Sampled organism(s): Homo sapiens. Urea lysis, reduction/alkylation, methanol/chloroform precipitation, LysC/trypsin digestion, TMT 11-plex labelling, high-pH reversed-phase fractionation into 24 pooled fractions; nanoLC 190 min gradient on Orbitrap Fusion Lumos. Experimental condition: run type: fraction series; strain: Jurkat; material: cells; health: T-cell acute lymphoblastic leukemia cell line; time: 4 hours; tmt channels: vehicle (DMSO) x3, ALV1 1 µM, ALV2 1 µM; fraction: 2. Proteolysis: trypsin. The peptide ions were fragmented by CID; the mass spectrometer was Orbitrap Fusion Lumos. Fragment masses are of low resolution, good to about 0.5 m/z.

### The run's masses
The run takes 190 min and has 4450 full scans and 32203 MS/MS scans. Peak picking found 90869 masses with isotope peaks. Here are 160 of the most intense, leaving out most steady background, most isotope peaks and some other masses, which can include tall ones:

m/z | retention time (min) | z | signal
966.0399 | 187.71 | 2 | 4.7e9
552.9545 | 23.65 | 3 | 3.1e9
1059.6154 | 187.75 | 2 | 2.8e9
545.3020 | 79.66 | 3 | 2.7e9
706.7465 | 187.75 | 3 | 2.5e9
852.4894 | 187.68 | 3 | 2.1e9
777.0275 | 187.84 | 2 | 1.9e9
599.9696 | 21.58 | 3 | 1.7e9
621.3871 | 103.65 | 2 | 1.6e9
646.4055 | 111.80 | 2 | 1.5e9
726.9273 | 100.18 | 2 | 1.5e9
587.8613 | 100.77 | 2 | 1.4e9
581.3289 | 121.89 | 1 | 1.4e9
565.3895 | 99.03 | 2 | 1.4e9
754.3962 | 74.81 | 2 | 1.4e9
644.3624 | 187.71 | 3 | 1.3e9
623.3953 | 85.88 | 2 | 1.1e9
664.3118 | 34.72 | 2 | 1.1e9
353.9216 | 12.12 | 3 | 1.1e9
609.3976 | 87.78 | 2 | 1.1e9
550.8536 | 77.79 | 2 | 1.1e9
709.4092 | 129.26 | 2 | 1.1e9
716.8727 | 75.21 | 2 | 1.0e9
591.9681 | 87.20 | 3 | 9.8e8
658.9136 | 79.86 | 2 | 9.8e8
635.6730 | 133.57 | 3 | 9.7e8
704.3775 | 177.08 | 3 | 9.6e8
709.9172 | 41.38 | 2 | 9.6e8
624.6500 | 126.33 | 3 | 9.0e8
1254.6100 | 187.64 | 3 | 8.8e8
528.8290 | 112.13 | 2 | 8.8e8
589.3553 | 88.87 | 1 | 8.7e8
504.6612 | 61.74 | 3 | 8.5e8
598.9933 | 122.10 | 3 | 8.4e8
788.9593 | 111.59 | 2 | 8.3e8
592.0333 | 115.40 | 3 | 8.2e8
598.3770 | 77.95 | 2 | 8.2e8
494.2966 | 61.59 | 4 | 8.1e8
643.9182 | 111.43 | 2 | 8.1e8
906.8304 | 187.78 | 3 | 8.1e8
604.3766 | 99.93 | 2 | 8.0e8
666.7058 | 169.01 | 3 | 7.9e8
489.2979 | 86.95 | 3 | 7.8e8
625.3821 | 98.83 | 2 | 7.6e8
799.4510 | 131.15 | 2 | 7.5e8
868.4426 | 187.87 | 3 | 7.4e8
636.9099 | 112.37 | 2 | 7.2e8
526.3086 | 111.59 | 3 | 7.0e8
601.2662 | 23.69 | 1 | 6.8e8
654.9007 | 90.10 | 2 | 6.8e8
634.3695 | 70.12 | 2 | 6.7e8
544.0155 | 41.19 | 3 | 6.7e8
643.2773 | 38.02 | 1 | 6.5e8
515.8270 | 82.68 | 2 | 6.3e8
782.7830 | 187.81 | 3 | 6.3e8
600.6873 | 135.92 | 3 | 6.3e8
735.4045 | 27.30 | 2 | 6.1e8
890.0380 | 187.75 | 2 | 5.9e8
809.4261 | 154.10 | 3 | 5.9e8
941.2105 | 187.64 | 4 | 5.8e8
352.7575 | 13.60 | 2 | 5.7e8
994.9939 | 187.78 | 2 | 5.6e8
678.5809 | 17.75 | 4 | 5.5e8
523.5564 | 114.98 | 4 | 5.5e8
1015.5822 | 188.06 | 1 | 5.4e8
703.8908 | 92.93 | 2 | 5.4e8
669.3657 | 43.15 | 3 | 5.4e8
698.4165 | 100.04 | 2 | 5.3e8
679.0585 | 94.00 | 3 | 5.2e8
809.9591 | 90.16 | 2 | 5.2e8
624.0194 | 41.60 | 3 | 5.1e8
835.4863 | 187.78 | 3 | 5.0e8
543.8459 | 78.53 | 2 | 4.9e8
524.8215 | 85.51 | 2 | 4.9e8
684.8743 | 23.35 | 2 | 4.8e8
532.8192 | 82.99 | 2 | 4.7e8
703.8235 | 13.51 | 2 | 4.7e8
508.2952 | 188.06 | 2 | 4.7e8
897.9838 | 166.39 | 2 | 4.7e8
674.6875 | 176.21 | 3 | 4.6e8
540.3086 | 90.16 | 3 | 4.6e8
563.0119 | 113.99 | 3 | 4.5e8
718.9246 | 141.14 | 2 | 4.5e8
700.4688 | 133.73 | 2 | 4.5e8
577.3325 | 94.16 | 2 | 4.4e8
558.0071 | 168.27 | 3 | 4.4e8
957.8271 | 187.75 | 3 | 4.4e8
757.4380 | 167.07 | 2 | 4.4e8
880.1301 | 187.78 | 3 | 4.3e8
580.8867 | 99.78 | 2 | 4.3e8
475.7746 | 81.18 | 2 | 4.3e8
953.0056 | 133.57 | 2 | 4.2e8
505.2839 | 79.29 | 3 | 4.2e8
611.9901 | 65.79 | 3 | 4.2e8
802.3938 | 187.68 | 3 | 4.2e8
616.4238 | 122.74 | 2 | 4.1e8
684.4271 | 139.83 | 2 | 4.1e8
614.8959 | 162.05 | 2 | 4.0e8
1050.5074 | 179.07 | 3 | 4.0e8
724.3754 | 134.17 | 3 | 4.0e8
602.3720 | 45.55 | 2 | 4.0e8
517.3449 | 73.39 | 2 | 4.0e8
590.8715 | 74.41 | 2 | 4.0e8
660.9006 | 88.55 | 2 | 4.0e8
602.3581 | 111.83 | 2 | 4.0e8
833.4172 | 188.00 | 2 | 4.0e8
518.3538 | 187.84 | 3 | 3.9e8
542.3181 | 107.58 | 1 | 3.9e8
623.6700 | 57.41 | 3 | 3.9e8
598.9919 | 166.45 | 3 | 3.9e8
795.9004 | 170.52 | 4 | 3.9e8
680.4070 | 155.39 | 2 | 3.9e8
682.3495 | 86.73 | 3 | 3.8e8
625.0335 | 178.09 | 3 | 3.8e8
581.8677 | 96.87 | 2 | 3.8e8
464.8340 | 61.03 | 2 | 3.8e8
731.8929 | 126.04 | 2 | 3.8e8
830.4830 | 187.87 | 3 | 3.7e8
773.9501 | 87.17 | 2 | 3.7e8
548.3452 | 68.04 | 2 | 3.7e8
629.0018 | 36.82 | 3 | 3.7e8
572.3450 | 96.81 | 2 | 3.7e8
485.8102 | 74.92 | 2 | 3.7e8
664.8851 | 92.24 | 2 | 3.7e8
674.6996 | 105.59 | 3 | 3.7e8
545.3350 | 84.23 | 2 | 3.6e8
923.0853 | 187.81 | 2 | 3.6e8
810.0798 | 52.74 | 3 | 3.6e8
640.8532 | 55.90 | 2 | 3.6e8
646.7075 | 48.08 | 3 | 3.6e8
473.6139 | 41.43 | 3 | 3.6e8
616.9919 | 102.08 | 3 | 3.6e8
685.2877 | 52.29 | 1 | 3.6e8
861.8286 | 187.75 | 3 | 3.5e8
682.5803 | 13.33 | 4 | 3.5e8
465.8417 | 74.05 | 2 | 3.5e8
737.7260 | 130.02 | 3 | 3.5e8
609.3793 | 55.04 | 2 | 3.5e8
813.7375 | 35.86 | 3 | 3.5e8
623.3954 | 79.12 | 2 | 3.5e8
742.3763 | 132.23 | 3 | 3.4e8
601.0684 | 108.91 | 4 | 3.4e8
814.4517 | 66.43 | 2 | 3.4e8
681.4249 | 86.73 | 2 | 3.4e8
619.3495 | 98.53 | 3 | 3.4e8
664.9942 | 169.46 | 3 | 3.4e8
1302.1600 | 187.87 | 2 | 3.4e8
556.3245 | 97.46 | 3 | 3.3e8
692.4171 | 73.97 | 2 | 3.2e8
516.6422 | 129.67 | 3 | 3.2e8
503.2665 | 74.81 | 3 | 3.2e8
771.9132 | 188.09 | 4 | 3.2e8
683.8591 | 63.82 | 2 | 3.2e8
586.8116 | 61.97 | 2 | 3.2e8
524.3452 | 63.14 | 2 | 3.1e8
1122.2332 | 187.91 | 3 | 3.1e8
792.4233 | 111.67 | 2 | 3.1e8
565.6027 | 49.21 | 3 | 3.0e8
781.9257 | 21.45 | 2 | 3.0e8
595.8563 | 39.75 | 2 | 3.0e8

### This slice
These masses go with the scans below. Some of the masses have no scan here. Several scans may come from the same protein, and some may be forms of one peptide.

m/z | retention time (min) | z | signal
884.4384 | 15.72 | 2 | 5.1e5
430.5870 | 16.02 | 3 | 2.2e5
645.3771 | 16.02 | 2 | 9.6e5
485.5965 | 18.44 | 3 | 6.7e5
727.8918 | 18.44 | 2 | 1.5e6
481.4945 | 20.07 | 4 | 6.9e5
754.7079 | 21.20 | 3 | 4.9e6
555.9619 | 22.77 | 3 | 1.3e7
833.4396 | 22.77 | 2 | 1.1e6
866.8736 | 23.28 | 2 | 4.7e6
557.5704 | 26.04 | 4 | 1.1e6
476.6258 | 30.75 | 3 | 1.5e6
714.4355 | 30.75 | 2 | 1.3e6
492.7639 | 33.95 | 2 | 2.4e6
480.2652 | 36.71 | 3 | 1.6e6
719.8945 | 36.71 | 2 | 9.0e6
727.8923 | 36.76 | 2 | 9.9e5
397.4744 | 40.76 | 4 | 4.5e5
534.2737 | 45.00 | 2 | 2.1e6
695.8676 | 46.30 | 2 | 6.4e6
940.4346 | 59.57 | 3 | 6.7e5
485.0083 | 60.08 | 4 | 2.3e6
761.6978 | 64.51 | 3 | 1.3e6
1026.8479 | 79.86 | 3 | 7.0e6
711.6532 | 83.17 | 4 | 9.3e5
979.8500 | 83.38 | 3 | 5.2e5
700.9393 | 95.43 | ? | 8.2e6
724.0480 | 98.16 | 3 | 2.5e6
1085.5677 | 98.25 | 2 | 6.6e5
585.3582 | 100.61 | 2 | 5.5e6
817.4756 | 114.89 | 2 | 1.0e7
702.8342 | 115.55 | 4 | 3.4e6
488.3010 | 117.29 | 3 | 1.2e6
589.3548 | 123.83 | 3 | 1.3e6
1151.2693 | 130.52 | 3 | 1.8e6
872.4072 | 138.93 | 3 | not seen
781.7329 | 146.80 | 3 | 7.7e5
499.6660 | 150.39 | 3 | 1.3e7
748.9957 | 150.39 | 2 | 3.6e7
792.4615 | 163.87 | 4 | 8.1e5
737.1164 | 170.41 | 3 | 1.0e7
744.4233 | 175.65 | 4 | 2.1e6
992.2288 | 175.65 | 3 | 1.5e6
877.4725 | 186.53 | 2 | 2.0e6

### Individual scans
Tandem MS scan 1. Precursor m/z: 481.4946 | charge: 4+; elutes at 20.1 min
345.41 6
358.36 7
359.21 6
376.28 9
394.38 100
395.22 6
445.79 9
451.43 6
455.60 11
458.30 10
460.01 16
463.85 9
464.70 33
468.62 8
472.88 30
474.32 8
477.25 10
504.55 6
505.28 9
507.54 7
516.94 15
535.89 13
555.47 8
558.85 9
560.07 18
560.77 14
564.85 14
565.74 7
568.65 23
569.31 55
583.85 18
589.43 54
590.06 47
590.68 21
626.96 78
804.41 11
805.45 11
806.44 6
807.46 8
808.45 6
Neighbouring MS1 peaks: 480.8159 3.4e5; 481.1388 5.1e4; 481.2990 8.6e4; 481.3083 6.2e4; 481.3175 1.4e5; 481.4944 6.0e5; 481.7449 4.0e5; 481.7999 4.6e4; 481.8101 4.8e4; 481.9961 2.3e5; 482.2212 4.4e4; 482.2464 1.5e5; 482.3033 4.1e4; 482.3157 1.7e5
Fragment ions:
- 376.28: y1+
- 472.88: b3+ or y2+
- 474.32: y7++
- 560.07: b4+
- 560.77: b10++
- 568.65: y9++
Top candidate: [+229.1629]-EGGSDLGMSGNSEPK[+229.1629] (prob. 0.90)
Protein: DNA mismatch repair protein Msh3 (MSH3, P20585)

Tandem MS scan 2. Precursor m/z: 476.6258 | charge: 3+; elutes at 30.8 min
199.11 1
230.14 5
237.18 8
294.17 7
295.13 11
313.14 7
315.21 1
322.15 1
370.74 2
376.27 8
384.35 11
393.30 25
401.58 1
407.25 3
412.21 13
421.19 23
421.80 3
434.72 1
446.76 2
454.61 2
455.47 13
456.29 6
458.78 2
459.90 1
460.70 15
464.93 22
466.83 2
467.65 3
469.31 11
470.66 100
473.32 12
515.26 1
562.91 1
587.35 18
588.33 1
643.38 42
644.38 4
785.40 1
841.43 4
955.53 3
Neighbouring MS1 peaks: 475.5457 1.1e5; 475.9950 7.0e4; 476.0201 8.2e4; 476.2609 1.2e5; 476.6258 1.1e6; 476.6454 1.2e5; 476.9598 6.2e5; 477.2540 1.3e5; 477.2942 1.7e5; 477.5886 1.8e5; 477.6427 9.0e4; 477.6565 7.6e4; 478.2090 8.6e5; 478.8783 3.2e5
Fragment ions:
- 237.18: y2++
- 294.17: y3++
- 313.14: b4-H2O++
- 376.27: y1+
- 384.35: y5-H2O++
- 393.30: y5++
- 412.21: b6-H2O++
- 421.19: b6++
- 469.31: b7-H2O++
- 470.66: precursor-H2O+++
- 473.32: y2+
- 587.35: y3+
- 588.33: y3+ 13C
- 643.38: b4+
- 644.38: b4+ 13C
- 841.43: b6+
- 955.53: b7+
Top candidate: [+229.1629]-IATQPTNPK[+229.1629] (prob. 0.99)
Protein: Mitogen-activated protein kinase kinase kinase 2 (MAP3K2, Q9Y2U5)

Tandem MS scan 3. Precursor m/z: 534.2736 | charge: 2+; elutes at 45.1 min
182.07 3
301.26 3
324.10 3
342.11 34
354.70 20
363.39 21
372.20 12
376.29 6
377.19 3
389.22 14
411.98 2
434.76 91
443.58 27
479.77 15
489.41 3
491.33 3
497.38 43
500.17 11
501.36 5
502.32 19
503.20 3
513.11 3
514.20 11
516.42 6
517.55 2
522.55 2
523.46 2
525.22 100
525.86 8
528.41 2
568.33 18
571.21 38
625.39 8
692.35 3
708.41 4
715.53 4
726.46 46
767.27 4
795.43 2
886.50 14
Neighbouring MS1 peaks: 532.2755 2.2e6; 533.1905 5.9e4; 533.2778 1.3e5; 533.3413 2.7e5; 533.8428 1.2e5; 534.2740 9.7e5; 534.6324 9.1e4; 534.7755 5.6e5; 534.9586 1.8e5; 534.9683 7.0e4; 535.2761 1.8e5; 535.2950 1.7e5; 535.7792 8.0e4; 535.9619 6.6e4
Fragment ions:
- 182.07: y1+
- 301.26: b1+
- 324.10: y2-H2O+
- 342.11: y2+
- 497.38: b3+
- 500.17: y4+
- 501.36: y4+ 13C
- 525.22: precursor-H2O++
- 568.33: b4+
- 571.21: y5+
- 625.39: b5+
- 708.41: b6-H2O+
- 726.46: b6+
- 767.27: y7+
- 886.50: b7+
Top candidate: [+229.1629]-APVAGTC[+57.0215]Y (prob. 0.99)
Protein: Phosphatidylethanolamine-binding protein 1 (PEBP1, P30086)

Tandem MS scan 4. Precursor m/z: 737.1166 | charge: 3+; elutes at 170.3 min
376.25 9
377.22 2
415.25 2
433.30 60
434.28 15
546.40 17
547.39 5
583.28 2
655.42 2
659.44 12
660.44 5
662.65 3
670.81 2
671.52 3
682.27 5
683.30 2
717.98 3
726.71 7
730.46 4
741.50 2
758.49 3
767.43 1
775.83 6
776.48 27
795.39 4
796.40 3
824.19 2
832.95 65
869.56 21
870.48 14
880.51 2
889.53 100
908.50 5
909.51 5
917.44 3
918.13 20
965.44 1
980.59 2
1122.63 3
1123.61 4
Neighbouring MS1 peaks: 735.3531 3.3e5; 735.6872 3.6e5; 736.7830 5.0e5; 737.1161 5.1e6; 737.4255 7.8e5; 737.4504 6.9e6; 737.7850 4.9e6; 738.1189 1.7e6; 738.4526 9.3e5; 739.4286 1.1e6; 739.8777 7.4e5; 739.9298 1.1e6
Fragment ions:
- 376.25: y1+
- 377.22: y1+ 13C
- 433.30: y2+
- 434.28: y2+ 13C
- 546.40: y3+
- 547.39: y3+ 13C
- 659.44: y4+
- 660.44: y4+ 13C
- 741.50: b5+
- 758.49: y5+
- 775.83: b14++
- 832.95: b15++
- 869.56: b6+ or y7-NH3+
- 908.50: b17-H2O++
- 917.44: b17++
- 1122.63: b9+
Top candidate: [+229.1629]-PLSTLQPGVNSGAVILGK[+229.1629] (prob. 0.99)
Protein: Tetratricopeptide repeat protein 5 (TTC5, Q8N0Z6)

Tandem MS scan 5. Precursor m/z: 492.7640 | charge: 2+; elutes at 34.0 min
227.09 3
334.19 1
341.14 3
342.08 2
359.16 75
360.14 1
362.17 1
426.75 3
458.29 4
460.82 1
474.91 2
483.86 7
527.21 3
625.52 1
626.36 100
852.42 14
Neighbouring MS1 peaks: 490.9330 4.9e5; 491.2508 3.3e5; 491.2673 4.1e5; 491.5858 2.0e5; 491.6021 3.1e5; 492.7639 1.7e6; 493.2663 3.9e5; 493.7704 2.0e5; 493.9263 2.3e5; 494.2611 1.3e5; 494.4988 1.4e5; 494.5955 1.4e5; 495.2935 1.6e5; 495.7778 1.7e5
Fragment ions:
- 341.14: y3-H2O+
- 359.16: y3+
- 360.14: y3+ 13C
- 458.29: b2+
- 483.86: precursor-H2O++
- 527.21: y5+
- 626.36: b4+
- 852.42: b6+
Top candidate: [+229.1629]-LDPAPEN (prob. 0.85); else something else (prob. 0.15)
Protein: Differentially expressed in FDCP 6 homolog (DEF6, Q9H4E7)

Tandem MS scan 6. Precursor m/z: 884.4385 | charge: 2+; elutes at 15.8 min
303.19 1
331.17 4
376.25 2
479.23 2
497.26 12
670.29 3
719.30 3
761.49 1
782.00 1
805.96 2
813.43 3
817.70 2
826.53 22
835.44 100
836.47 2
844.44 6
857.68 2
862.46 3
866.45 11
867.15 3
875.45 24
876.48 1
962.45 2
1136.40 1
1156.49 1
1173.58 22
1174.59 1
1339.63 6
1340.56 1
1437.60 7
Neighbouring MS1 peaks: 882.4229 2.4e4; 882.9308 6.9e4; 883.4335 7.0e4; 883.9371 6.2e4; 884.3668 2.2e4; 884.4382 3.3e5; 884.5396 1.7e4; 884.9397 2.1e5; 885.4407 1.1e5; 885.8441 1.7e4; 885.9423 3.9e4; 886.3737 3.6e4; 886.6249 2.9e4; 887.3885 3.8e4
Fragment ions: nothing assigned
Top candidate: unassigned

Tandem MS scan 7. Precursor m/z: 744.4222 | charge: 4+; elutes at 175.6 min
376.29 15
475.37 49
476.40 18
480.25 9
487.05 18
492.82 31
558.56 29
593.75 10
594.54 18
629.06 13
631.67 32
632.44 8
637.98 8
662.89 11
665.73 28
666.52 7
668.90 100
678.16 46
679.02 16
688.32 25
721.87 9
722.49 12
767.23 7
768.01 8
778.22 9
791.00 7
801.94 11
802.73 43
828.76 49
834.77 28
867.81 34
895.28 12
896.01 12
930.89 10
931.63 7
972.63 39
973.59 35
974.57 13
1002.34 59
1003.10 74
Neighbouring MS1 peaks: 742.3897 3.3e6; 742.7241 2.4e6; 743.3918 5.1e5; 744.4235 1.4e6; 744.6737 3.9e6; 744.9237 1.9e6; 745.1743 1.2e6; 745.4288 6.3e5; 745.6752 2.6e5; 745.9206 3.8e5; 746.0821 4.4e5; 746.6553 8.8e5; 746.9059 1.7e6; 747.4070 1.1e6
Fragment ions:
- 376.29: y1+
- 475.37: y2+
- 476.40: y2+ 13C
- 487.05: y7++
- 558.56: b7++
- 665.73: y8++
- 678.16: b10-H2O++
- 767.23: b11++
- 801.94: y10++
- 895.28: y12++
- 930.89: y13++
- 972.63: y7+
- 1002.34: b13++
Top candidate: [+229.1629]-FLYGQNYASVC[+57.0215]LK[+229.1629]PEASLVK[+229.1629] (prob. 0.90)
Protein: Putative RNA polymerase II subunit B1 CTD phosphatase RPAP2 (RPAP2, Q8IXW5)

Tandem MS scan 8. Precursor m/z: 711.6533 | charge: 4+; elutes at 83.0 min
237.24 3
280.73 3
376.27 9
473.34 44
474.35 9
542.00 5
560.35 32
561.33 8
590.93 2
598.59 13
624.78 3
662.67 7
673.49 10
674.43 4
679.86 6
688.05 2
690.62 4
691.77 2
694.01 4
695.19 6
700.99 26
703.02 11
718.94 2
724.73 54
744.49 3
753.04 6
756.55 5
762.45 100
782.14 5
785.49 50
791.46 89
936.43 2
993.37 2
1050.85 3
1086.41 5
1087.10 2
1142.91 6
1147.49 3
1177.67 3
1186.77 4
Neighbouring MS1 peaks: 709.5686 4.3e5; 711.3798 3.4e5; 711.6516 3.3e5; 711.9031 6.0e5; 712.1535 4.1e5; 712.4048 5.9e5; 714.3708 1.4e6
Fragment ions:
- 237.24: y2++
- 280.73: y3++
- 376.27: y1+
- 473.34: y2+
- 474.35: y2+ 13C
- 560.35: y3+
- 561.33: y3+ 13C
- 598.59: b7++
- 673.49: y4+
- 674.43: y4+ 13C
- 700.99: b15+++
- 724.73: b16+++
- 744.49: y5+
- 762.45: b17+++
- 791.46: b18+++
- 1050.85: b15++
- 1142.91: b17++
Top candidate: [+229.1629]-ASTLVHK[+229.1629]PQSDFTNDALSPK[+229.1629] (prob. 0.99)
Protein: Histone-lysine N-methyltransferase, H3 lysine-36 specific (NSD1, Q96L73)

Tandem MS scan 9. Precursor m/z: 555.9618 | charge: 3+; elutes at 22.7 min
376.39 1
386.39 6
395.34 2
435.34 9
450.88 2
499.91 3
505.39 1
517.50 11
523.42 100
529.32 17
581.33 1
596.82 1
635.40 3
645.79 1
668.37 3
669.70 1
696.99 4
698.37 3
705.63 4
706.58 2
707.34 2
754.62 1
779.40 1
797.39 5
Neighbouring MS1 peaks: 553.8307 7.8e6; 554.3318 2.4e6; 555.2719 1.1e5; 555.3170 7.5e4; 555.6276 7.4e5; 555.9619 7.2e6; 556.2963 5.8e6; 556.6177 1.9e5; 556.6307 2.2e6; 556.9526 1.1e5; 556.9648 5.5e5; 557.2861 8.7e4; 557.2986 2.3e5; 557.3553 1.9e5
Fragment ions:
- 386.39: b3-H3PO4++
- 435.34: b3++
- 499.91: b4++
- 523.42: precursor-H3PO4+++
- 635.40: y6++
- 668.37: y3+
- 797.39: y4+
Top candidate: [+229.1629]-S[+79.9663]K[+229.1629]DEYEK[+229.1629] (prob. 0.99)
Protein: Serine/arginine-rich splicing factor 6 (SRSF6, Q13247)

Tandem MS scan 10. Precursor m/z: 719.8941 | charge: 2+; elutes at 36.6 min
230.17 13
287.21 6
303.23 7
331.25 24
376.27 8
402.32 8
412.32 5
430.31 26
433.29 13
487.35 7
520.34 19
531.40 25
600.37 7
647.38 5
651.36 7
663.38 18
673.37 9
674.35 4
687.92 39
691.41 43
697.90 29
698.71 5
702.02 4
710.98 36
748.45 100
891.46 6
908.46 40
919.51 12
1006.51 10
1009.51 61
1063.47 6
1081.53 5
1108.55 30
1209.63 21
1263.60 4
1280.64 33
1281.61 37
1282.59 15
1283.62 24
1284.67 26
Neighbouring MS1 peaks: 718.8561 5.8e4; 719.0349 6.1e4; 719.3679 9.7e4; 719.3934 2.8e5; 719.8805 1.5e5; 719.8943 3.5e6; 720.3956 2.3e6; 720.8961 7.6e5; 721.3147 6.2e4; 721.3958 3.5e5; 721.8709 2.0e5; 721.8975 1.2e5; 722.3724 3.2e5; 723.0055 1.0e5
Fragment ions:
- 303.23: a1+
- 331.25: b1+
- 376.27: y1+
- 402.32: a2+
- 412.32: b2-H2O+
- 430.31: b2+
- 433.29: y2+
- 520.34: y3+
- 531.40: b3+
- 651.36: y4+
- 663.38: a4+
- 673.37: b4-H2O+
- 674.35: b4-H2O+ 13C
- 691.41: b4+
- 710.98: precursor-H2O++
- 748.45: y5+
- 908.46: y6+
- 919.51: b6+
- 1006.51: b7+
- 1009.51: y7+
- 1063.47: b8+
- 1108.55: y8+
Top candidate: [+229.1629]-TVTC[+57.0215]PMSGK[+229.1629] (prob. 0.99)
Protein: Nitric oxide synthase-interacting protein (NOSIP, Q9Y314)

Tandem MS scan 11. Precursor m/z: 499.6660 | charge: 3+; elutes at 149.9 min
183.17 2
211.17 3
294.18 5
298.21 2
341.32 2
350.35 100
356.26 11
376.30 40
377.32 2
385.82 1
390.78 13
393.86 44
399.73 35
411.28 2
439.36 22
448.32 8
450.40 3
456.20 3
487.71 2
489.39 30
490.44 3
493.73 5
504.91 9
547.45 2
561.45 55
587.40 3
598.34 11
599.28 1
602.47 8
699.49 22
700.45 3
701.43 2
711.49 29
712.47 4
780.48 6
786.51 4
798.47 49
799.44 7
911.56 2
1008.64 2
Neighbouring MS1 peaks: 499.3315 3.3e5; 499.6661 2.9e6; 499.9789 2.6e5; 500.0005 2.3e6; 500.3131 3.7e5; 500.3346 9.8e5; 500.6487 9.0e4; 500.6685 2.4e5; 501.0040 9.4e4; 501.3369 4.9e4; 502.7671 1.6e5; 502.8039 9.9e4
Fragment ions:
- 350.35: y4++
- 356.26: b5++
- 376.30: y1+
- 377.32: y1+ 13C
- 390.78: b6-H2O++
- 393.86: y5++
- 399.73: b6++
- 439.36: b7-H2O++
- 448.32: b7++
- 450.40: y6++
- 489.39: y2+
- 490.44: y2+ 13C
- 493.73: precursor-H2O+++
- 504.91: b8++
- 561.45: b9++
- 598.34: b4+
- 599.28: b4+ 13C
- 602.47: y3+
- 699.49: y4+
- 700.45: y4+ 13C
- 711.49: b5+
- 712.47: b5+ 13C
- 780.48: b6-H2O+
- 786.51: y5+
- 798.47: b6+
- 799.44: b6+ 13C
- 1008.64: b8+
Top candidate: [+229.1629]-GTPLISPLIK[+229.1629] (prob. 0.99)
Protein: Fatty acid synthase (FASN, P49327)

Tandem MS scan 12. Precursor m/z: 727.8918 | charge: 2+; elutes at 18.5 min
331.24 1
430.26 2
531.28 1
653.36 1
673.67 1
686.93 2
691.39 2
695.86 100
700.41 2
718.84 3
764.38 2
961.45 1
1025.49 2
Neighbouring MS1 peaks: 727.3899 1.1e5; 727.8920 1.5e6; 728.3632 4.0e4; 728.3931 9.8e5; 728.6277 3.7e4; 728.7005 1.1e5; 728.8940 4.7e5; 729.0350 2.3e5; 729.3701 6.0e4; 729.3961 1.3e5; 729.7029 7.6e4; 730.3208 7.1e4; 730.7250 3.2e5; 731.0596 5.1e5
Relative to scan 10, this peptide measures about 16.00 Da heavier. The peaks in common include that scan's b1+, b2+, b3+ and b4+. Shifted by that mass: that scan's y5+ to 764.38, y7+ to 1025.49.
Fragment ions:
- 331.24: b1+
- 430.26: b2+
- 531.28: b3+
- 691.39: b4+
- 718.84: precursor-H2O++
- 764.38: y5+
- 1025.49: y7+
Top candidate: [+229.1629]-TVTC[+57.0215]PM[+15.9949]SGK[+229.1629] (prob. 0.90)
Protein: Nitric oxide synthase-interacting protein (NOSIP, Q9Y314)

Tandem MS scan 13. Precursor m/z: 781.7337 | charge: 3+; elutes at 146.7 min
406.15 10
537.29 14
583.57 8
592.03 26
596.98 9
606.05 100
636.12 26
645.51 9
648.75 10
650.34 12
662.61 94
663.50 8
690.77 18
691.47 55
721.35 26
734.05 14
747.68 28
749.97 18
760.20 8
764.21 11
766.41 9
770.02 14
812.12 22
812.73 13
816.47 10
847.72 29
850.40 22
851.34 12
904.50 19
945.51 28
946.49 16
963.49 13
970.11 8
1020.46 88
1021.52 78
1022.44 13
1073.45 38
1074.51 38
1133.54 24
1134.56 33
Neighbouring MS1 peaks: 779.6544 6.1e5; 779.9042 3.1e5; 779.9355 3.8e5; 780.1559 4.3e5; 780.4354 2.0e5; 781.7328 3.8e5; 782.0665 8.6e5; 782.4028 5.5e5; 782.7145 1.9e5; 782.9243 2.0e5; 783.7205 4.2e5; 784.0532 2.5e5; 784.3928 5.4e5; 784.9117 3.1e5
Fragment ions:
- 406.15: y4+
- 537.29: y5+
- 606.05: b9++
- 636.12: y12++
- 650.34: y6+
- 662.61: b10++ or y19+++
- 690.77: b11++ or y13-H2O++
- 721.35: y7+
- 747.68: b12++
- 812.12: b13++ or y15-H2O++
- 816.47: b6+
- 847.72: b14++
- 850.40: y8+
- 851.34: y8+ 13C
- 945.51: b7+ or y9-H2O+
- 963.49: y9+
- 1020.46: y10+
- 1073.45: b8+
- 1133.54: y11+
Top candidate: [+229.1629]-EGAESLEQHLGLEALMSSGR (prob. 0.99)
Protein: Sestrin-2 (SESN2, P58004)

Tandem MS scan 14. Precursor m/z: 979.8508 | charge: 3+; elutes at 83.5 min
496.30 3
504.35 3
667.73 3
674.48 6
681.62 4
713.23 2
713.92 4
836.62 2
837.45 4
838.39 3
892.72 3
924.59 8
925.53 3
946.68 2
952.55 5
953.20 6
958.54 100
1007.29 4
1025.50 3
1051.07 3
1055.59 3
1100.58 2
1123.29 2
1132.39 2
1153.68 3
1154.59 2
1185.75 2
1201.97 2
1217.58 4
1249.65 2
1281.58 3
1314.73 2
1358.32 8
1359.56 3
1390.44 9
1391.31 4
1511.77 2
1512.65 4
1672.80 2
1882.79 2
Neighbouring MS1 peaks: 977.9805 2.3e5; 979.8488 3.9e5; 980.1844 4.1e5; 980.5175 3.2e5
Fragment ions: nothing assigned
Top candidate: unassigned

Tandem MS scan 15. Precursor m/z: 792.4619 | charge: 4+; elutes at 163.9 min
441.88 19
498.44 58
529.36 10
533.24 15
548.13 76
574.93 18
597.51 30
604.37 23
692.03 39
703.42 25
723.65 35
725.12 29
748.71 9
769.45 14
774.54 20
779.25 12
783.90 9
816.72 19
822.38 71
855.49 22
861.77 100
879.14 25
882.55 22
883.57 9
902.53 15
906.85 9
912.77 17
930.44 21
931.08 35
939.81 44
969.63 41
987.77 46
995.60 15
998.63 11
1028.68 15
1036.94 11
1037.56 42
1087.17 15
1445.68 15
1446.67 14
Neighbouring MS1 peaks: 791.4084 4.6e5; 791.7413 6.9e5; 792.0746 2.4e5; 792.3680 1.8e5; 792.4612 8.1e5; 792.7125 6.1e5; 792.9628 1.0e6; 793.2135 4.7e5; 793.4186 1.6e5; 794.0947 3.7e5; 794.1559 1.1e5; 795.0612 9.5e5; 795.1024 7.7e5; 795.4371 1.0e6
Fragment ions:
- 441.88: b6++
- 498.44: b7++
- 533.24: y5+
- 548.13: b8++
- 597.51: b9++
- 604.37: y6+
- 692.03: y19+++
- 703.42: y7+
- 723.65: y15++
- 725.12: y20+++
- 769.45: b5+
- 774.54: y8+
- 861.77: b12++
- 882.55: b6+
- 883.57: b6+ 13C
- 902.53: y9+
- 930.44: y17++
- 987.77: y18++
- 995.60: b7+
- 1037.56: y19++
- 1445.68: y15+
- 1446.67: y15+ 13C
Top candidate: [+229.1629]-VETPLLLVVNGK[+229.1629]PQGSSSQAVATVASR (prob. 0.90)
Protein: Tetratricopeptide repeat protein 5 (TTC5, Q8N0Z6)

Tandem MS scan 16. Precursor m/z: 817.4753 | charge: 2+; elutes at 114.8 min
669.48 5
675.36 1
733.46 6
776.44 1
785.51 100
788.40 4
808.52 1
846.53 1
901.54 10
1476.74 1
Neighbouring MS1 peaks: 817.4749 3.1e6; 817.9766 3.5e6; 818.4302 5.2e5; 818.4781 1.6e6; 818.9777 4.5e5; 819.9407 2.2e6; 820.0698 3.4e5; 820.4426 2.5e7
Fragment ions:
- 675.36: b4+
- 733.46: y4+
- 788.40: b5+
- 846.53: y5+
- 901.54: b6+
Top candidate: [+229.1629]-PSC[+57.0215]TIIPLM[+15.9949]K[+229.1629] (prob. 0.90)
Protein: Fatty acid synthase (FASN, P49327)

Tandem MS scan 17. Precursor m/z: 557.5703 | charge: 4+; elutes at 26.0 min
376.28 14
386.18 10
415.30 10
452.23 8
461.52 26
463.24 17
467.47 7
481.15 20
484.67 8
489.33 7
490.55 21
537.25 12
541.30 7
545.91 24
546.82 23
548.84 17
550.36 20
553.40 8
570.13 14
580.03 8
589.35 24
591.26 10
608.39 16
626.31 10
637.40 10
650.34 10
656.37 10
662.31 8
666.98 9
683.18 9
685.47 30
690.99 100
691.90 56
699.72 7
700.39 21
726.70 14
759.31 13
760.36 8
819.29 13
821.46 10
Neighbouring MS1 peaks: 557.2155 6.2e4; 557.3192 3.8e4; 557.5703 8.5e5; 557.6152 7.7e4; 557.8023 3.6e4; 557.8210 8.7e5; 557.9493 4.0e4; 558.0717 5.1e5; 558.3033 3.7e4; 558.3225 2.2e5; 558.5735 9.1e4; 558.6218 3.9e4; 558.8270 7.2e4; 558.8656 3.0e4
Fragment ions:
- 463.24: y5+
- 591.26: y6+
- 662.31: y7+
- 685.47: b16+++
- 690.99: y14-H2O++ or b8++
- 699.72: y14++
- 700.39: b2+
- 759.31: y8+
- 760.36: y8+ 13C
- 819.29: b11++
Top candidate: [+229.1629]-K[+229.1629]LEGIRPESPAQGSGSR (prob. 0.99)
Protein: Paladin (PALD1, Q9ULE6)

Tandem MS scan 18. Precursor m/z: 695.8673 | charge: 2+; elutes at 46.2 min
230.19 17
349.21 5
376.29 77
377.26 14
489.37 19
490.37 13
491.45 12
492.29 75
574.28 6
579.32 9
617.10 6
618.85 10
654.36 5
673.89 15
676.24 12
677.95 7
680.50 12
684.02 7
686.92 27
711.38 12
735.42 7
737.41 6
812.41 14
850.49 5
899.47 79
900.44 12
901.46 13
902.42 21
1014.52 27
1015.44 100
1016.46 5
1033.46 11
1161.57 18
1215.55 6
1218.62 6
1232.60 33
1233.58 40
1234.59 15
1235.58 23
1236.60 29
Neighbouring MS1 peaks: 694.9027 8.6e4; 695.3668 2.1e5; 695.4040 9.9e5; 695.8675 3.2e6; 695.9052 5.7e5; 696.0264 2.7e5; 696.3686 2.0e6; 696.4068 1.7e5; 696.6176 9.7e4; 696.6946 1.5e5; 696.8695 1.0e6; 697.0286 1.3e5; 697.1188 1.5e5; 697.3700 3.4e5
Fragment ions:
- 349.21: a1+
- 376.29: y1+
- 377.26: b1+
- 492.29: b2+
- 579.32: b3+
- 654.36: y3+
- 680.50: b4+
- 686.92: precursor-H2O++
- 711.38: y4+
- 737.41: b5+
- 812.41: y5+
- 899.47: y6+
- 1014.52: y7+
- 1015.44: b7+
- 1016.46: b7+ 13C
Top candidate: [+229.1629]-FDSTGYDK[+229.1629] (prob. 0.99)
Protein: Katanin p60 ATPase-containing subunit A1 (KATNA1, O75449)

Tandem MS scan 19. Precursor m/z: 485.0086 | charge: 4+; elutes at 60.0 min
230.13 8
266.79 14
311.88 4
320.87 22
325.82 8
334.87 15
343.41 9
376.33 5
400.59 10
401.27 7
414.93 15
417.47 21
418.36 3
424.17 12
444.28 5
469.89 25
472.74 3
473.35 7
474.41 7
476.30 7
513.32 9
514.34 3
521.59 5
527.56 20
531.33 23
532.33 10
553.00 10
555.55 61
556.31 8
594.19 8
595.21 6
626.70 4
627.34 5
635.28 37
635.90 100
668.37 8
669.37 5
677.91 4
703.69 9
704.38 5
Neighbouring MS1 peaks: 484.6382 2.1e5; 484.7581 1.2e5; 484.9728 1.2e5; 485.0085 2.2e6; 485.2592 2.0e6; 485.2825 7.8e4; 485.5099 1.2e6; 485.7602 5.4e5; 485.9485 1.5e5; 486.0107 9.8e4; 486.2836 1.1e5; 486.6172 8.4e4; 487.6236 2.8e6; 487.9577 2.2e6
Fragment ions:
- 334.87: b4++
- 343.41: b1+
- 376.33: y1+
- 414.93: b5++
- 417.47: y4++
- 424.17: y7+++
- 444.28: b2+
- 469.89: y8+++
- 513.32: b3-H2O+
- 531.33: b3+
- 553.00: b7++
- 555.55: y6++
- 635.28: y7++
- 668.37: b4+
- 703.69: b9++ or y8++
Top candidate: [+229.1629]-LTSHC[+57.0215]FEWDRK[+229.1629] (prob. 0.99)
Protein: Disks large-associated protein 5 (DLGAP5, Q15398)

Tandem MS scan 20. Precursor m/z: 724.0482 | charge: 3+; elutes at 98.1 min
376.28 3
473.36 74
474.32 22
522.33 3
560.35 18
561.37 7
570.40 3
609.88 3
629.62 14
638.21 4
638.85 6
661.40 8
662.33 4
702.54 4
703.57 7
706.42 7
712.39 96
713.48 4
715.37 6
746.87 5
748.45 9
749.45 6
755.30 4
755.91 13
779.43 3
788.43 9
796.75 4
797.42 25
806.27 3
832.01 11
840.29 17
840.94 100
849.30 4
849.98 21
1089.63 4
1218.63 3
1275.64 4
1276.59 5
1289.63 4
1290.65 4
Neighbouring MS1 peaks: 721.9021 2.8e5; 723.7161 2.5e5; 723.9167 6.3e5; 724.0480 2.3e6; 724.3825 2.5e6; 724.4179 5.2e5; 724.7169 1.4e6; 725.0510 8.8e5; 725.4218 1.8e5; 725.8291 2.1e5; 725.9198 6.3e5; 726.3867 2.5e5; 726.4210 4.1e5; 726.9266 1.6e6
Fragment ions:
- 376.28: y1+
- 473.36: y2+
- 474.32: y2+ 13C
- 560.35: y3+
- 561.37: y3+ 13C
- 570.40: b4+
- 609.88: b10++
- 629.62: b11-H2O++
- 661.40: y4+
- 662.33: y4+ 13C
- 748.45: y5+
- 755.30: b13++
- 840.29: b15-H2O++
- 1218.63: b10+
- 1275.64: b11+
Top candidate: [+229.1629]-GGLLTSEEDSGFSTSPK[+229.1629] (prob. 0.99)
Protein: Zinc finger protein 148 (ZNF148, Q9UQR1)

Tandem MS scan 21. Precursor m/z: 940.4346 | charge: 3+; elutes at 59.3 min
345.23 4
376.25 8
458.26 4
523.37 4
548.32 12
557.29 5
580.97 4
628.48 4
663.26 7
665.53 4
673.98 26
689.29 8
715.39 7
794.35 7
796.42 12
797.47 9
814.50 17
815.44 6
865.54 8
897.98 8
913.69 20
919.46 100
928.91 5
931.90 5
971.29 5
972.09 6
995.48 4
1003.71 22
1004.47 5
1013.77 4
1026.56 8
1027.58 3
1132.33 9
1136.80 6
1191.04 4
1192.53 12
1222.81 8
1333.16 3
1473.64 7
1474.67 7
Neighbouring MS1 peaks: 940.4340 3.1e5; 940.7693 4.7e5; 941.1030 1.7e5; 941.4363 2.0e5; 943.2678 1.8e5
Fragment ions:
- 345.23: b1+
- 376.25: y1+
- 458.26: b2+
- 523.37: y7++
- 548.32: y3+
- 557.29: b3+
- 580.97: y8++
- 628.48: b4+
- 663.26: y4+
- 673.98: y10++
- 715.39: b5+
- 794.35: y5+
- 796.42: b6-H2O+
- 814.50: b6+
- 815.44: b6+ 13C
- 1003.71: y16++
- 1026.56: b8+
- 1027.58: b8+ 13C
- 1132.33: y19++
- 1222.81: b21++
- 1473.64: b12+
- 1474.67: b12+ 13C
Top candidate: [+229.1629]-DLVASVPDM[+15.9949]QGDGEDNHMDGDK[+229.1629] (prob. 0.99)
Protein: Dr1-associated corepressor (DRAP1, Q14919)

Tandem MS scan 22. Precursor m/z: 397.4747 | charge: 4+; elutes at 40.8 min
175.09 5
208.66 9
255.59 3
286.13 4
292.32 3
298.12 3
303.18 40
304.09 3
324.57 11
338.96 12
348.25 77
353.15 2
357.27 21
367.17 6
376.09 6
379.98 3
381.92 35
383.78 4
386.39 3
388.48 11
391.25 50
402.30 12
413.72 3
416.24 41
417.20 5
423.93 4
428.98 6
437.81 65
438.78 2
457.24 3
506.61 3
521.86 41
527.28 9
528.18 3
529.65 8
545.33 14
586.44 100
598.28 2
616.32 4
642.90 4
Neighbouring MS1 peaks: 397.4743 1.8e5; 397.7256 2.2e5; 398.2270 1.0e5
Fragment ions:
- 175.09: y1+
- 208.66: y3++
- 286.13: y2-NH3+
- 303.18: y2+
- 348.25: b7+++ or y6-H2O++
- 357.27: y6++
- 367.17: b1+
- 391.25: b8+++
- 402.30: b4++
- 416.24: y3+
- 417.20: y3+ 13C
- 437.81: b5++
- 521.86: b7++
- 527.28: y4-H2O+
- 528.18: y4-H2O+ 13C
- 545.33: y4+
- 586.44: b8++
- 598.28: y5-H2O+
- 616.32: y5+
- 642.90: b9++
Top candidate: [+229.1629]-HWLHAPAELQR (prob. 0.99)
Protein: N-acyl-aromatic-L-amino acid amidohydrolase (carboxylate-forming) (ACY3, Q96HD9)

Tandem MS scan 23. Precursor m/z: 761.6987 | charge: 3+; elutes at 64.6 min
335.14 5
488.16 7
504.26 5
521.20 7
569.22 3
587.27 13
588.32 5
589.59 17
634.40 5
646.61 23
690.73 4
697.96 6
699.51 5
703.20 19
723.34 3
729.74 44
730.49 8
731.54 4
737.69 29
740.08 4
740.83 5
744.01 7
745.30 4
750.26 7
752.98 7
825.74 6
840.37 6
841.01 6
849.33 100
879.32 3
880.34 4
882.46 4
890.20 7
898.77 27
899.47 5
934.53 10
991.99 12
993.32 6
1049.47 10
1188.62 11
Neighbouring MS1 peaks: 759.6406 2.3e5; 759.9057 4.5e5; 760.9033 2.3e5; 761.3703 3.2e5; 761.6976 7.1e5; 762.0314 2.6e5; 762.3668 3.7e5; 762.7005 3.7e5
Fragment ions:
- 488.16: b5+
- 504.26: y4-NH3+
- 521.20: y4+
- 569.22: b6-H2O+
- 587.27: b6+
- 588.32: b6+ 13C
- 589.59: y8++
- 634.40: y5+
- 646.61: y9++
- 703.20: y10++
- 745.30: y6-H2O+
- 750.26: b7+
- 849.33: y12++
- 879.32: b8+
- 898.77: y13++
- 991.99: y15++
- 1049.47: y16++
Top candidate: DADDAVYELNGK[+229.1629]ELC[+57.0215]GER (prob. 0.99)
Protein: Serine/arginine-rich splicing factor 6 (SRSF6, Q13247)

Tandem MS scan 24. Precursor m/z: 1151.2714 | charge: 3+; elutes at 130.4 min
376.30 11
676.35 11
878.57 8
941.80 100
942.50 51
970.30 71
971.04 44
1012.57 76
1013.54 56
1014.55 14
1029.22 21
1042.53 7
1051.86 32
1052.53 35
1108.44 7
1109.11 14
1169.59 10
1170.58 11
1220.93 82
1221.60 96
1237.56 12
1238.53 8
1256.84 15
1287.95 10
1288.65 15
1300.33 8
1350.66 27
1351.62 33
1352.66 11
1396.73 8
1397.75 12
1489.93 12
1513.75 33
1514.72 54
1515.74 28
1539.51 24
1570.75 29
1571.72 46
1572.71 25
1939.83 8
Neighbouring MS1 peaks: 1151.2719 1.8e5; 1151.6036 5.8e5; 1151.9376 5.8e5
Fragment ions:
- 376.30: y1+
- 676.35: b12++
- 878.57: y7+
- 941.80: y15++
- 970.30: y16++
- 1012.57: b9+
- 1013.54: b9+ 13C
- 1042.53: y17-H2O++
- 1051.86: y17++
- 1108.44: y18++
- 1169.59: y9+
- 1220.93: y20++
- 1237.56: b11+
- 1238.53: b11+ 13C
- 1287.95: b22++
- 1350.66: b12+
- 1396.73: y11+
- 1513.75: b13+
- 1570.75: b14+
Top candidate: [+229.1629]-GPTSGPQSAPQIYGPPQYNIQYSSSAAVK[+229.1629] (prob. 0.90)
Protein: Erbin (ERBIN, Q96RT1)

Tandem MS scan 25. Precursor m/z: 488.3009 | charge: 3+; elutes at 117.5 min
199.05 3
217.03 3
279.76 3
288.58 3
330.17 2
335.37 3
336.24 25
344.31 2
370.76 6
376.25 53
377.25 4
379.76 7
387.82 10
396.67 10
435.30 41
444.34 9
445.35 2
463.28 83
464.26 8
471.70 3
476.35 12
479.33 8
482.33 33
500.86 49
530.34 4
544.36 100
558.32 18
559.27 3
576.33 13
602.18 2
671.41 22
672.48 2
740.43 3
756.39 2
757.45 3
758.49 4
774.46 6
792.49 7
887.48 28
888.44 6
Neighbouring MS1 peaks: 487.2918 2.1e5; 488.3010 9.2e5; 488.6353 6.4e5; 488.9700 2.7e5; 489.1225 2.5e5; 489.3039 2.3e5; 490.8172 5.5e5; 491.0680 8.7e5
Fragment ions:
- 336.24: b4++
- 344.31: y4-H2O++
- 370.76: b5-H2O++
- 376.25: y1+
- 377.25: y1+ 13C
- 379.76: b5++
- 387.82: y5-H2O++
- 396.67: y5++
- 435.30: b6-H2O++
- 444.34: b6++ or y6-H2O++
- 463.28: y2+
- 464.26: y2+ 13C
- 482.33: precursor-H2O+++
- 500.86: b7++
- 530.34: a3+
- 544.36: b8++
- 558.32: b3+ or y3-H2O+
- 576.33: y3+
- 671.41: b4+
- 672.48: b4+ 13C
- 740.43: b5-H2O+
- 758.49: b5+
- 774.46: y5-H2O+
- 792.49: y5+
- 887.48: b6+
- 888.44: b6+ 13C
Top candidate: [+229.1629]-TNIISELSK[+229.1629] (prob. 0.99)
Protein: Centrosomal protein POC5 (POC5, Q8NA72)

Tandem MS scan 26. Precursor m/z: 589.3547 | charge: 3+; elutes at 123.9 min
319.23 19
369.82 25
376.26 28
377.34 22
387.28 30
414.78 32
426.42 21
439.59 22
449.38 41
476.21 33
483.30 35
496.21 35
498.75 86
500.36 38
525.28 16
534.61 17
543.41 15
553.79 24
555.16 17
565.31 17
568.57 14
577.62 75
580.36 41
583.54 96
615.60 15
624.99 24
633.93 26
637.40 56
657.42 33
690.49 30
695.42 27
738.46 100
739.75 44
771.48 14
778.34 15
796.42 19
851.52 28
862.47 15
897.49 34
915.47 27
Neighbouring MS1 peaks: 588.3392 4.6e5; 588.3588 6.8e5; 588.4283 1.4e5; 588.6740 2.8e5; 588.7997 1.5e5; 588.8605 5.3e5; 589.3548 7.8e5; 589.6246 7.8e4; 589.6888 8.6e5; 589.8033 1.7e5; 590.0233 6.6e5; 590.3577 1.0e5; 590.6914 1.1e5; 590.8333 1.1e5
Fragment ions:
- 319.23: y5++
- 369.82: y6++
- 387.28: y3+
- 426.42: y7++
- 449.38: b7-H2O++
- 498.75: y9++
- 500.36: y4+
- 525.28: b3-H2O+
- 543.41: b3+
- 565.31: b9++
- 583.54: precursor-H2O+++
- 624.99: b10-H2O++
- 633.93: b10++
- 637.40: y5+
- 657.42: b4+
- 690.49: b11++
- 738.46: y6+
- 739.75: b12++
- 771.48: b5+
- 796.42: b13++
- 851.52: y7+
- 915.47: b7+
Top candidate: [+229.1629]-LSLNNGSITHLVIR (prob. 0.99)
Protein: Serine/threonine-protein phosphatase PGAM5, mitochondrial (PGAM5, Q96HS1)

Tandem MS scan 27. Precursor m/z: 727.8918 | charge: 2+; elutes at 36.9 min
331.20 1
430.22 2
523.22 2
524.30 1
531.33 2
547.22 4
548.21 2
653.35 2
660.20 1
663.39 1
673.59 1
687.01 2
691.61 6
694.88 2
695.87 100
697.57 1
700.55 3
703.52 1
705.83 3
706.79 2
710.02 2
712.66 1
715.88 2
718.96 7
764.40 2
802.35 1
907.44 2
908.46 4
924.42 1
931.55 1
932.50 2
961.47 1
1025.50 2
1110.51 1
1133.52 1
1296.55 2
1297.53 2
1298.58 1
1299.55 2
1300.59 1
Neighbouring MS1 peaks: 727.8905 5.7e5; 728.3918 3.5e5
Fragment ions:
- 718.96: precursor-H2O++
- 764.40: y5+
Top candidate: [+229.1629]-TVTC[+57.0215]PM[+15.9949]SGK[+229.1629] (prob. 0.70); else something else (prob. 0.30)
Protein: Nitric oxide synthase-interacting protein (NOSIP, Q9Y314), if the peptide is right

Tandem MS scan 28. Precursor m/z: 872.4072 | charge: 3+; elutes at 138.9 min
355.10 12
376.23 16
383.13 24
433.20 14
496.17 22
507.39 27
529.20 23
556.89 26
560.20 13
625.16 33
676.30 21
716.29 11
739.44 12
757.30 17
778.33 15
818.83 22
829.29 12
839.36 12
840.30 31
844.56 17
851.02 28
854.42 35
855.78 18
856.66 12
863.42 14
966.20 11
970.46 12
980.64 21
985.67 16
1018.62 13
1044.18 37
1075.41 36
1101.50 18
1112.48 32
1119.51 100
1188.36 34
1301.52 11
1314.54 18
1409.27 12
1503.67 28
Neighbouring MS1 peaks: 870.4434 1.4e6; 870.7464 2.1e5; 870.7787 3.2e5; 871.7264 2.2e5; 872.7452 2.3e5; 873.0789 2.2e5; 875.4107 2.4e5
Fragment ions:
- 529.20: y4+
- 556.89: y9++
- 676.30: y5+
- 716.29: b4+
- 970.46: b15++
- 1044.18: b16++
- 1075.41: b7+
- 1112.48: y9+
- 1188.36: b8+
- 1301.52: b9+
- 1314.54: y11+
- 1503.67: b11+
Top candidate: [+229.1629]-EELDEDDIISDPDSHFPAWR (prob. 0.90)
Protein: Putative RNA polymerase II subunit B1 CTD phosphatase RPAP2 (RPAP2, Q8IXW5)

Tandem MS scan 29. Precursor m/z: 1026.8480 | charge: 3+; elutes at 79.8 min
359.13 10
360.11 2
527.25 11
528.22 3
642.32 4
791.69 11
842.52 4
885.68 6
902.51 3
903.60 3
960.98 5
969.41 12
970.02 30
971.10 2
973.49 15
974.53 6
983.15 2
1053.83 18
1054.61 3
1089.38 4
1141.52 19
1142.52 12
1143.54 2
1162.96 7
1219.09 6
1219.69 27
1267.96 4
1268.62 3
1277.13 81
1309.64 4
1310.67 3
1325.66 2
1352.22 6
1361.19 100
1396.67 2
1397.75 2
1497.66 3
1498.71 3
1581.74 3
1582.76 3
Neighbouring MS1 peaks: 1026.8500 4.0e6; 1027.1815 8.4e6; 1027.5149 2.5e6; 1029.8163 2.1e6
Fragment ions:
- 359.13: y3+
- 360.11: y3+ 13C
- 527.25: y5+
- 528.22: y5+ 13C
- 642.32: y6+
- 791.69: y12++
- 885.68: y14++
- 902.51: b7+
- 969.41: y16++
- 973.49: b8+
- 974.53: b8+ 13C
- 1053.83: y18++
- 1089.38: y19++
- 1141.52: b10+
- 1142.52: b10+ 13C
- 1219.09: b20++
- 1277.13: b21++
- 1309.64: b12+
- 1310.67: b12+ 13C
- 1361.19: b23++
- 1396.67: b13+
- 1397.75: b13+ 13C
- 1497.66: b14+
- 1498.71: b14+ 13C
- 1581.74: y12+
- 1582.76: y12+ 13C
Top candidate: [+229.1629]-SLNGGDEAPAPASTPQEDK[+229.1629]LDPAPEN (prob. 0.90)
Protein: Differentially expressed in FDCP 6 homolog (DEF6, Q9H4E7)

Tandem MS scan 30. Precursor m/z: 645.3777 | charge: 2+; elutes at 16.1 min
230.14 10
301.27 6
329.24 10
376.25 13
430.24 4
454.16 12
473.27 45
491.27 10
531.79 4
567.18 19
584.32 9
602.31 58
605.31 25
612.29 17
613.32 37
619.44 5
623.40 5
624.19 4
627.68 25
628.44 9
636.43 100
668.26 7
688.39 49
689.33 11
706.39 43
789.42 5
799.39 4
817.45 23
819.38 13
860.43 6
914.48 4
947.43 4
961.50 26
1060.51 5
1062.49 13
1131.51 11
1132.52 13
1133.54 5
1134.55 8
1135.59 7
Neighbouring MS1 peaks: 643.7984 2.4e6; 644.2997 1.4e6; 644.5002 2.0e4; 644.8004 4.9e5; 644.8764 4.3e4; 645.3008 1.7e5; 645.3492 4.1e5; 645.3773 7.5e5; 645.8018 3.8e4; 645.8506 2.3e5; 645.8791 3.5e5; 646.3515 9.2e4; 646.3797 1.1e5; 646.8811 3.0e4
Fragment ions:
- 301.27: a1+
- 329.24: b1+
- 376.25: y1+
- 430.24: b2+
- 473.27: y2+
- 584.32: b4-H2O+ or y3-NH3+
- 602.31: b4+
- 636.43: precursor-H2O++
- 688.39: y4+
- 789.42: a6+
- 799.39: b6-H2O+
- 817.45: b6+
- 860.43: y6+
- 914.48: b7+
- 961.50: y7+
Top candidate: [+229.1629]-VTGDSQPK[+229.1629] (prob. 0.99)
Protein: Signal recognition particle subunit SRP72 (SRP72, O76094)

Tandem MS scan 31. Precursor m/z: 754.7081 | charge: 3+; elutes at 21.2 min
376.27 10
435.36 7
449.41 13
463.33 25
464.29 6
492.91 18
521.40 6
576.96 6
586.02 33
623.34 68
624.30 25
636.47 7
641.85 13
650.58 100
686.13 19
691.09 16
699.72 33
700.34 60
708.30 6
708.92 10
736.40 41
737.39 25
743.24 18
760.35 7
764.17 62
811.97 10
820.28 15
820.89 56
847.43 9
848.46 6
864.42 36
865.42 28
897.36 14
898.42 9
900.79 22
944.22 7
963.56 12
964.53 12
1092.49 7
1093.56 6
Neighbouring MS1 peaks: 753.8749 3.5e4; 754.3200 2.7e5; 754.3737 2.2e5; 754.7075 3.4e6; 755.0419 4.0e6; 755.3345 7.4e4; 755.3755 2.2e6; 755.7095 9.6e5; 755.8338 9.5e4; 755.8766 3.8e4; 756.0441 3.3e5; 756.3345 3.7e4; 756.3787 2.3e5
Fragment ions:
- 376.27: y1+
- 449.41: b6++
- 463.33: y2+
- 464.29: y2+ 13C
- 492.91: b7++
- 521.40: b8++
- 576.96: b9-H2O++
- 586.02: b9++
- 623.34: y3+
- 624.30: y3+ 13C
- 650.58: b10++
- 699.72: b11++
- 736.40: y4+
- 760.35: b5+
- 764.17: b12++
- 820.28: b13++
- 847.43: y5-NH3+
- 848.46: y5-NH3+ 13C
- 864.42: y5+
- 897.36: b6+
- 898.42: b6+ 13C
- 900.79: b14++
- 963.56: y6+
- 1092.49: y7+
Top candidate: [+229.1629]-EEQSGHSGEEVQLC[+57.0215]SK[+229.1629] (prob. 0.99)
Protein: Putative RNA polymerase II subunit B1 CTD phosphatase RPAP2 (RPAP2, Q8IXW5)

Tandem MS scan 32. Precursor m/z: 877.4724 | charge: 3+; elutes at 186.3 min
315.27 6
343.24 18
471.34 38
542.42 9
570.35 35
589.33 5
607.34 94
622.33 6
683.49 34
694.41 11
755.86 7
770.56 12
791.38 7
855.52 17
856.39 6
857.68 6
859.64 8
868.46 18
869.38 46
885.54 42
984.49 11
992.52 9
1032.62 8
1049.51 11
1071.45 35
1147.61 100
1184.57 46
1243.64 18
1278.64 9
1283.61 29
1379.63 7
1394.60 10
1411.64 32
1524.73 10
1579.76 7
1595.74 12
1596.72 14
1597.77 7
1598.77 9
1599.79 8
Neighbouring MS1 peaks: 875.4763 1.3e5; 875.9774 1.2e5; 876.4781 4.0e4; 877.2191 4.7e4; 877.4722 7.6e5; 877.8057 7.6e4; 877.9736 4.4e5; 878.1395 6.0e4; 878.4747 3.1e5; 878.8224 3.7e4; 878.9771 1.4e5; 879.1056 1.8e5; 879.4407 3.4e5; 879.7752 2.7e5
Fragment ions:
- 622.33: y3+
- 694.41: y12++
- 755.86: b11++
- 770.56: b4-H2O+
- 859.64: b14-H2O++
- 868.46: b14++
- 992.52: y7+
- 1032.62: y8-NH3+
- 1049.51: y8+
- 1243.64: b8+
- 1379.63: b10-H2O+
Top candidate: [+229.1629]-M[+15.9949]YFTQTLLPGLAGPSGEM[+15.9949]VK[+229.1629] (prob. 0.90)
Protein: DNA mismatch repair protein Mlh1 (MLH1, P40692)

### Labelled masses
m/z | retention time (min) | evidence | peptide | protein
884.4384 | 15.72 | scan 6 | unknown | -
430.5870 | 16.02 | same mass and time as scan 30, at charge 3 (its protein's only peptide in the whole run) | [+229.1629]-VTGDSQPK[+229.1629] | SRP72 (rests on one peptide)
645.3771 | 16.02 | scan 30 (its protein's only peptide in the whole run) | [+229.1629]-VTGDSQPK[+229.1629] | SRP72 (rests on one peptide)
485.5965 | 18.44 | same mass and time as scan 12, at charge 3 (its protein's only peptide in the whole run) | [+229.1629]-TVTC[+57.0215]PM[+15.9949]SGK[+229.1629] | NOSIP (rests on one peptide)
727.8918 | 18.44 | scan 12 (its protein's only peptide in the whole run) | [+229.1629]-TVTC[+57.0215]PM[+15.9949]SGK[+229.1629] | NOSIP (rests on one peptide)
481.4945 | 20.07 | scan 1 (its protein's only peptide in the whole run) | [+229.1629]-EGGSDLGMSGNSEPK[+229.1629] | MSH3 (rests on one peptide)
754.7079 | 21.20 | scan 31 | [+229.1629]-EEQSGHSGEEVQLC[+57.0215]SK[+229.1629] | RPAP2
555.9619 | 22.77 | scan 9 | [+229.1629]-S[+79.9663]K[+229.1629]DEYEK[+229.1629] | SRSF6
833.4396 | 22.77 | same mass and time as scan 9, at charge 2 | [+229.1629]-S[+79.9663]K[+229.1629]DEYEK[+229.1629] | SRSF6
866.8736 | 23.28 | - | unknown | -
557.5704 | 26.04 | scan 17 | [+229.1629]-K[+229.1629]LEGIRPESPAQGSGSR | PALD1
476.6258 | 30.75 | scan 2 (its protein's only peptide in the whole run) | [+229.1629]-IATQPTNPK[+229.1629] | MAP3K2 (rests on one peptide)
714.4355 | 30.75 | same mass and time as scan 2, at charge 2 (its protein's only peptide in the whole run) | [+229.1629]-IATQPTNPK[+229.1629] | MAP3K2 (rests on one peptide)
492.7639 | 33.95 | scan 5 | [+229.1629]-LDPAPEN | DEF6
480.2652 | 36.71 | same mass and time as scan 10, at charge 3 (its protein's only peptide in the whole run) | [+229.1629]-TVTC[+57.0215]PMSGK[+229.1629] | NOSIP (rests on one peptide)
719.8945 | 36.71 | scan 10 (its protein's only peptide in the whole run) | [+229.1629]-TVTC[+57.0215]PMSGK[+229.1629] | NOSIP (rests on one peptide)
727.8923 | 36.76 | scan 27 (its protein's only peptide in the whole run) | [+229.1629]-TVTC[+57.0215]PM[+15.9949]SGK[+229.1629] (uncertain) | NOSIP, if the peptide is right (rests on one peptide)
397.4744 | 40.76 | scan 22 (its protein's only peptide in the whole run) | [+229.1629]-HWLHAPAELQR | ACY3 (rests on one peptide)
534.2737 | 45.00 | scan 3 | [+229.1629]-APVAGTC[+57.0215]Y | PEBP1
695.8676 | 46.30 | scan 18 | [+229.1629]-FDSTGYDK[+229.1629] | KATNA1
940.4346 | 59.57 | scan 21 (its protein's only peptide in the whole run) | [+229.1629]-DLVASVPDM[+15.9949]QGDGEDNHMDGDK[+229.1629] | DRAP1 (rests on one peptide)
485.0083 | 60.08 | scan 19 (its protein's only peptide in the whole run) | [+229.1629]-LTSHC[+57.0215]FEWDRK[+229.1629] | DLGAP5 (rests on one peptide)
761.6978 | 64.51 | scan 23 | DADDAVYELNGK[+229.1629]ELC[+57.0215]GER | SRSF6
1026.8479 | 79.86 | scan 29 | [+229.1629]-SLNGGDEAPAPASTPQEDK[+229.1629]LDPAPEN | DEF6
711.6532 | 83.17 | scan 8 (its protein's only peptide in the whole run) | [+229.1629]-ASTLVHK[+229.1629]PQSDFTNDALSPK[+229.1629] | NSD1 (rests on one peptide)
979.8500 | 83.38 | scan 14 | unknown | -
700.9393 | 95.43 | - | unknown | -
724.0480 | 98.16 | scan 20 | [+229.1629]-GGLLTSEEDSGFSTSPK[+229.1629] | ZNF148
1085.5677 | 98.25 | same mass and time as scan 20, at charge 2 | [+229.1629]-GGLLTSEEDSGFSTSPK[+229.1629] | ZNF148
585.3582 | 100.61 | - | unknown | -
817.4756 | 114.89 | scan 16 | [+229.1629]-PSC[+57.0215]TIIPLM[+15.9949]K[+229.1629] | FASN
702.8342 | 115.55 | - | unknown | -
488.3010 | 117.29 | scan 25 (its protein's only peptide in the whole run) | [+229.1629]-TNIISELSK[+229.1629] | POC5 (rests on one peptide)
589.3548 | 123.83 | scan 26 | [+229.1629]-LSLNNGSITHLVIR | PGAM5
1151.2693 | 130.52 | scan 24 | [+229.1629]-GPTSGPQSAPQIYGPPQYNIQYSSSAAVK[+229.1629] | ERBIN
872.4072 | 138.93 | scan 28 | [+229.1629]-EELDEDDIISDPDSHFPAWR | RPAP2
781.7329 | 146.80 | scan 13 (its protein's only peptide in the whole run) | [+229.1629]-EGAESLEQHLGLEALMSSGR | SESN2 (rests on one peptide)
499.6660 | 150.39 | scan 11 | [+229.1629]-GTPLISPLIK[+229.1629] | FASN
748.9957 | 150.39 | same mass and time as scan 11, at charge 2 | [+229.1629]-GTPLISPLIK[+229.1629] | FASN
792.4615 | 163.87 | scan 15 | [+229.1629]-VETPLLLVVNGK[+229.1629]PQGSSSQAVATVASR | TTC5
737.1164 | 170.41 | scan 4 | [+229.1629]-PLSTLQPGVNSGAVILGK[+229.1629] | TTC5
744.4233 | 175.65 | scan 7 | [+229.1629]-FLYGQNYASVC[+57.0215]LK[+229.1629]PEASLVK[+229.1629] | RPAP2
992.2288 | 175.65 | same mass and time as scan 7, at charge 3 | [+229.1629]-FLYGQNYASVC[+57.0215]LK[+229.1629]PEASLVK[+229.1629] | RPAP2
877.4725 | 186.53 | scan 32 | [+229.1629]-M[+15.9949]YFTQTLLPGLAGPSGEM[+15.9949]VK[+229.1629] | MLH1

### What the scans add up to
- Scans 4 and 15: 2 peptides of Tetratricopeptide repeat protein 5 (TTC5, Q8N0Z6). These scans cover residues 323-340 and 410-436 of its 440 residues.
- Scans 5 and 29: 2 peptides of Differentially expressed in FDCP 6 homolog (DEF6, Q9H4E7). These scans cover residues 606-631 of its 631 residues.
- Scans 7, 28 and 31: 3 peptides of Putative RNA polymerase II subunit B1 CTD phosphatase RPAP2 (RPAP2, Q8IXW5). These scans cover residues 172-187 and 385-424 of its 612 residues.
- Scans 9 and 23: 2 peptides of Serine/arginine-rich splicing factor 6 (SRSF6, Q13247). These scans cover residues 47-64 and 265-271 of its 344 residues.
- Scans 11 and 16: 2 peptides of Fatty acid synthase (FASN, P49327). These scans cover residues 777-786 and 826-835 of its 2511 residues.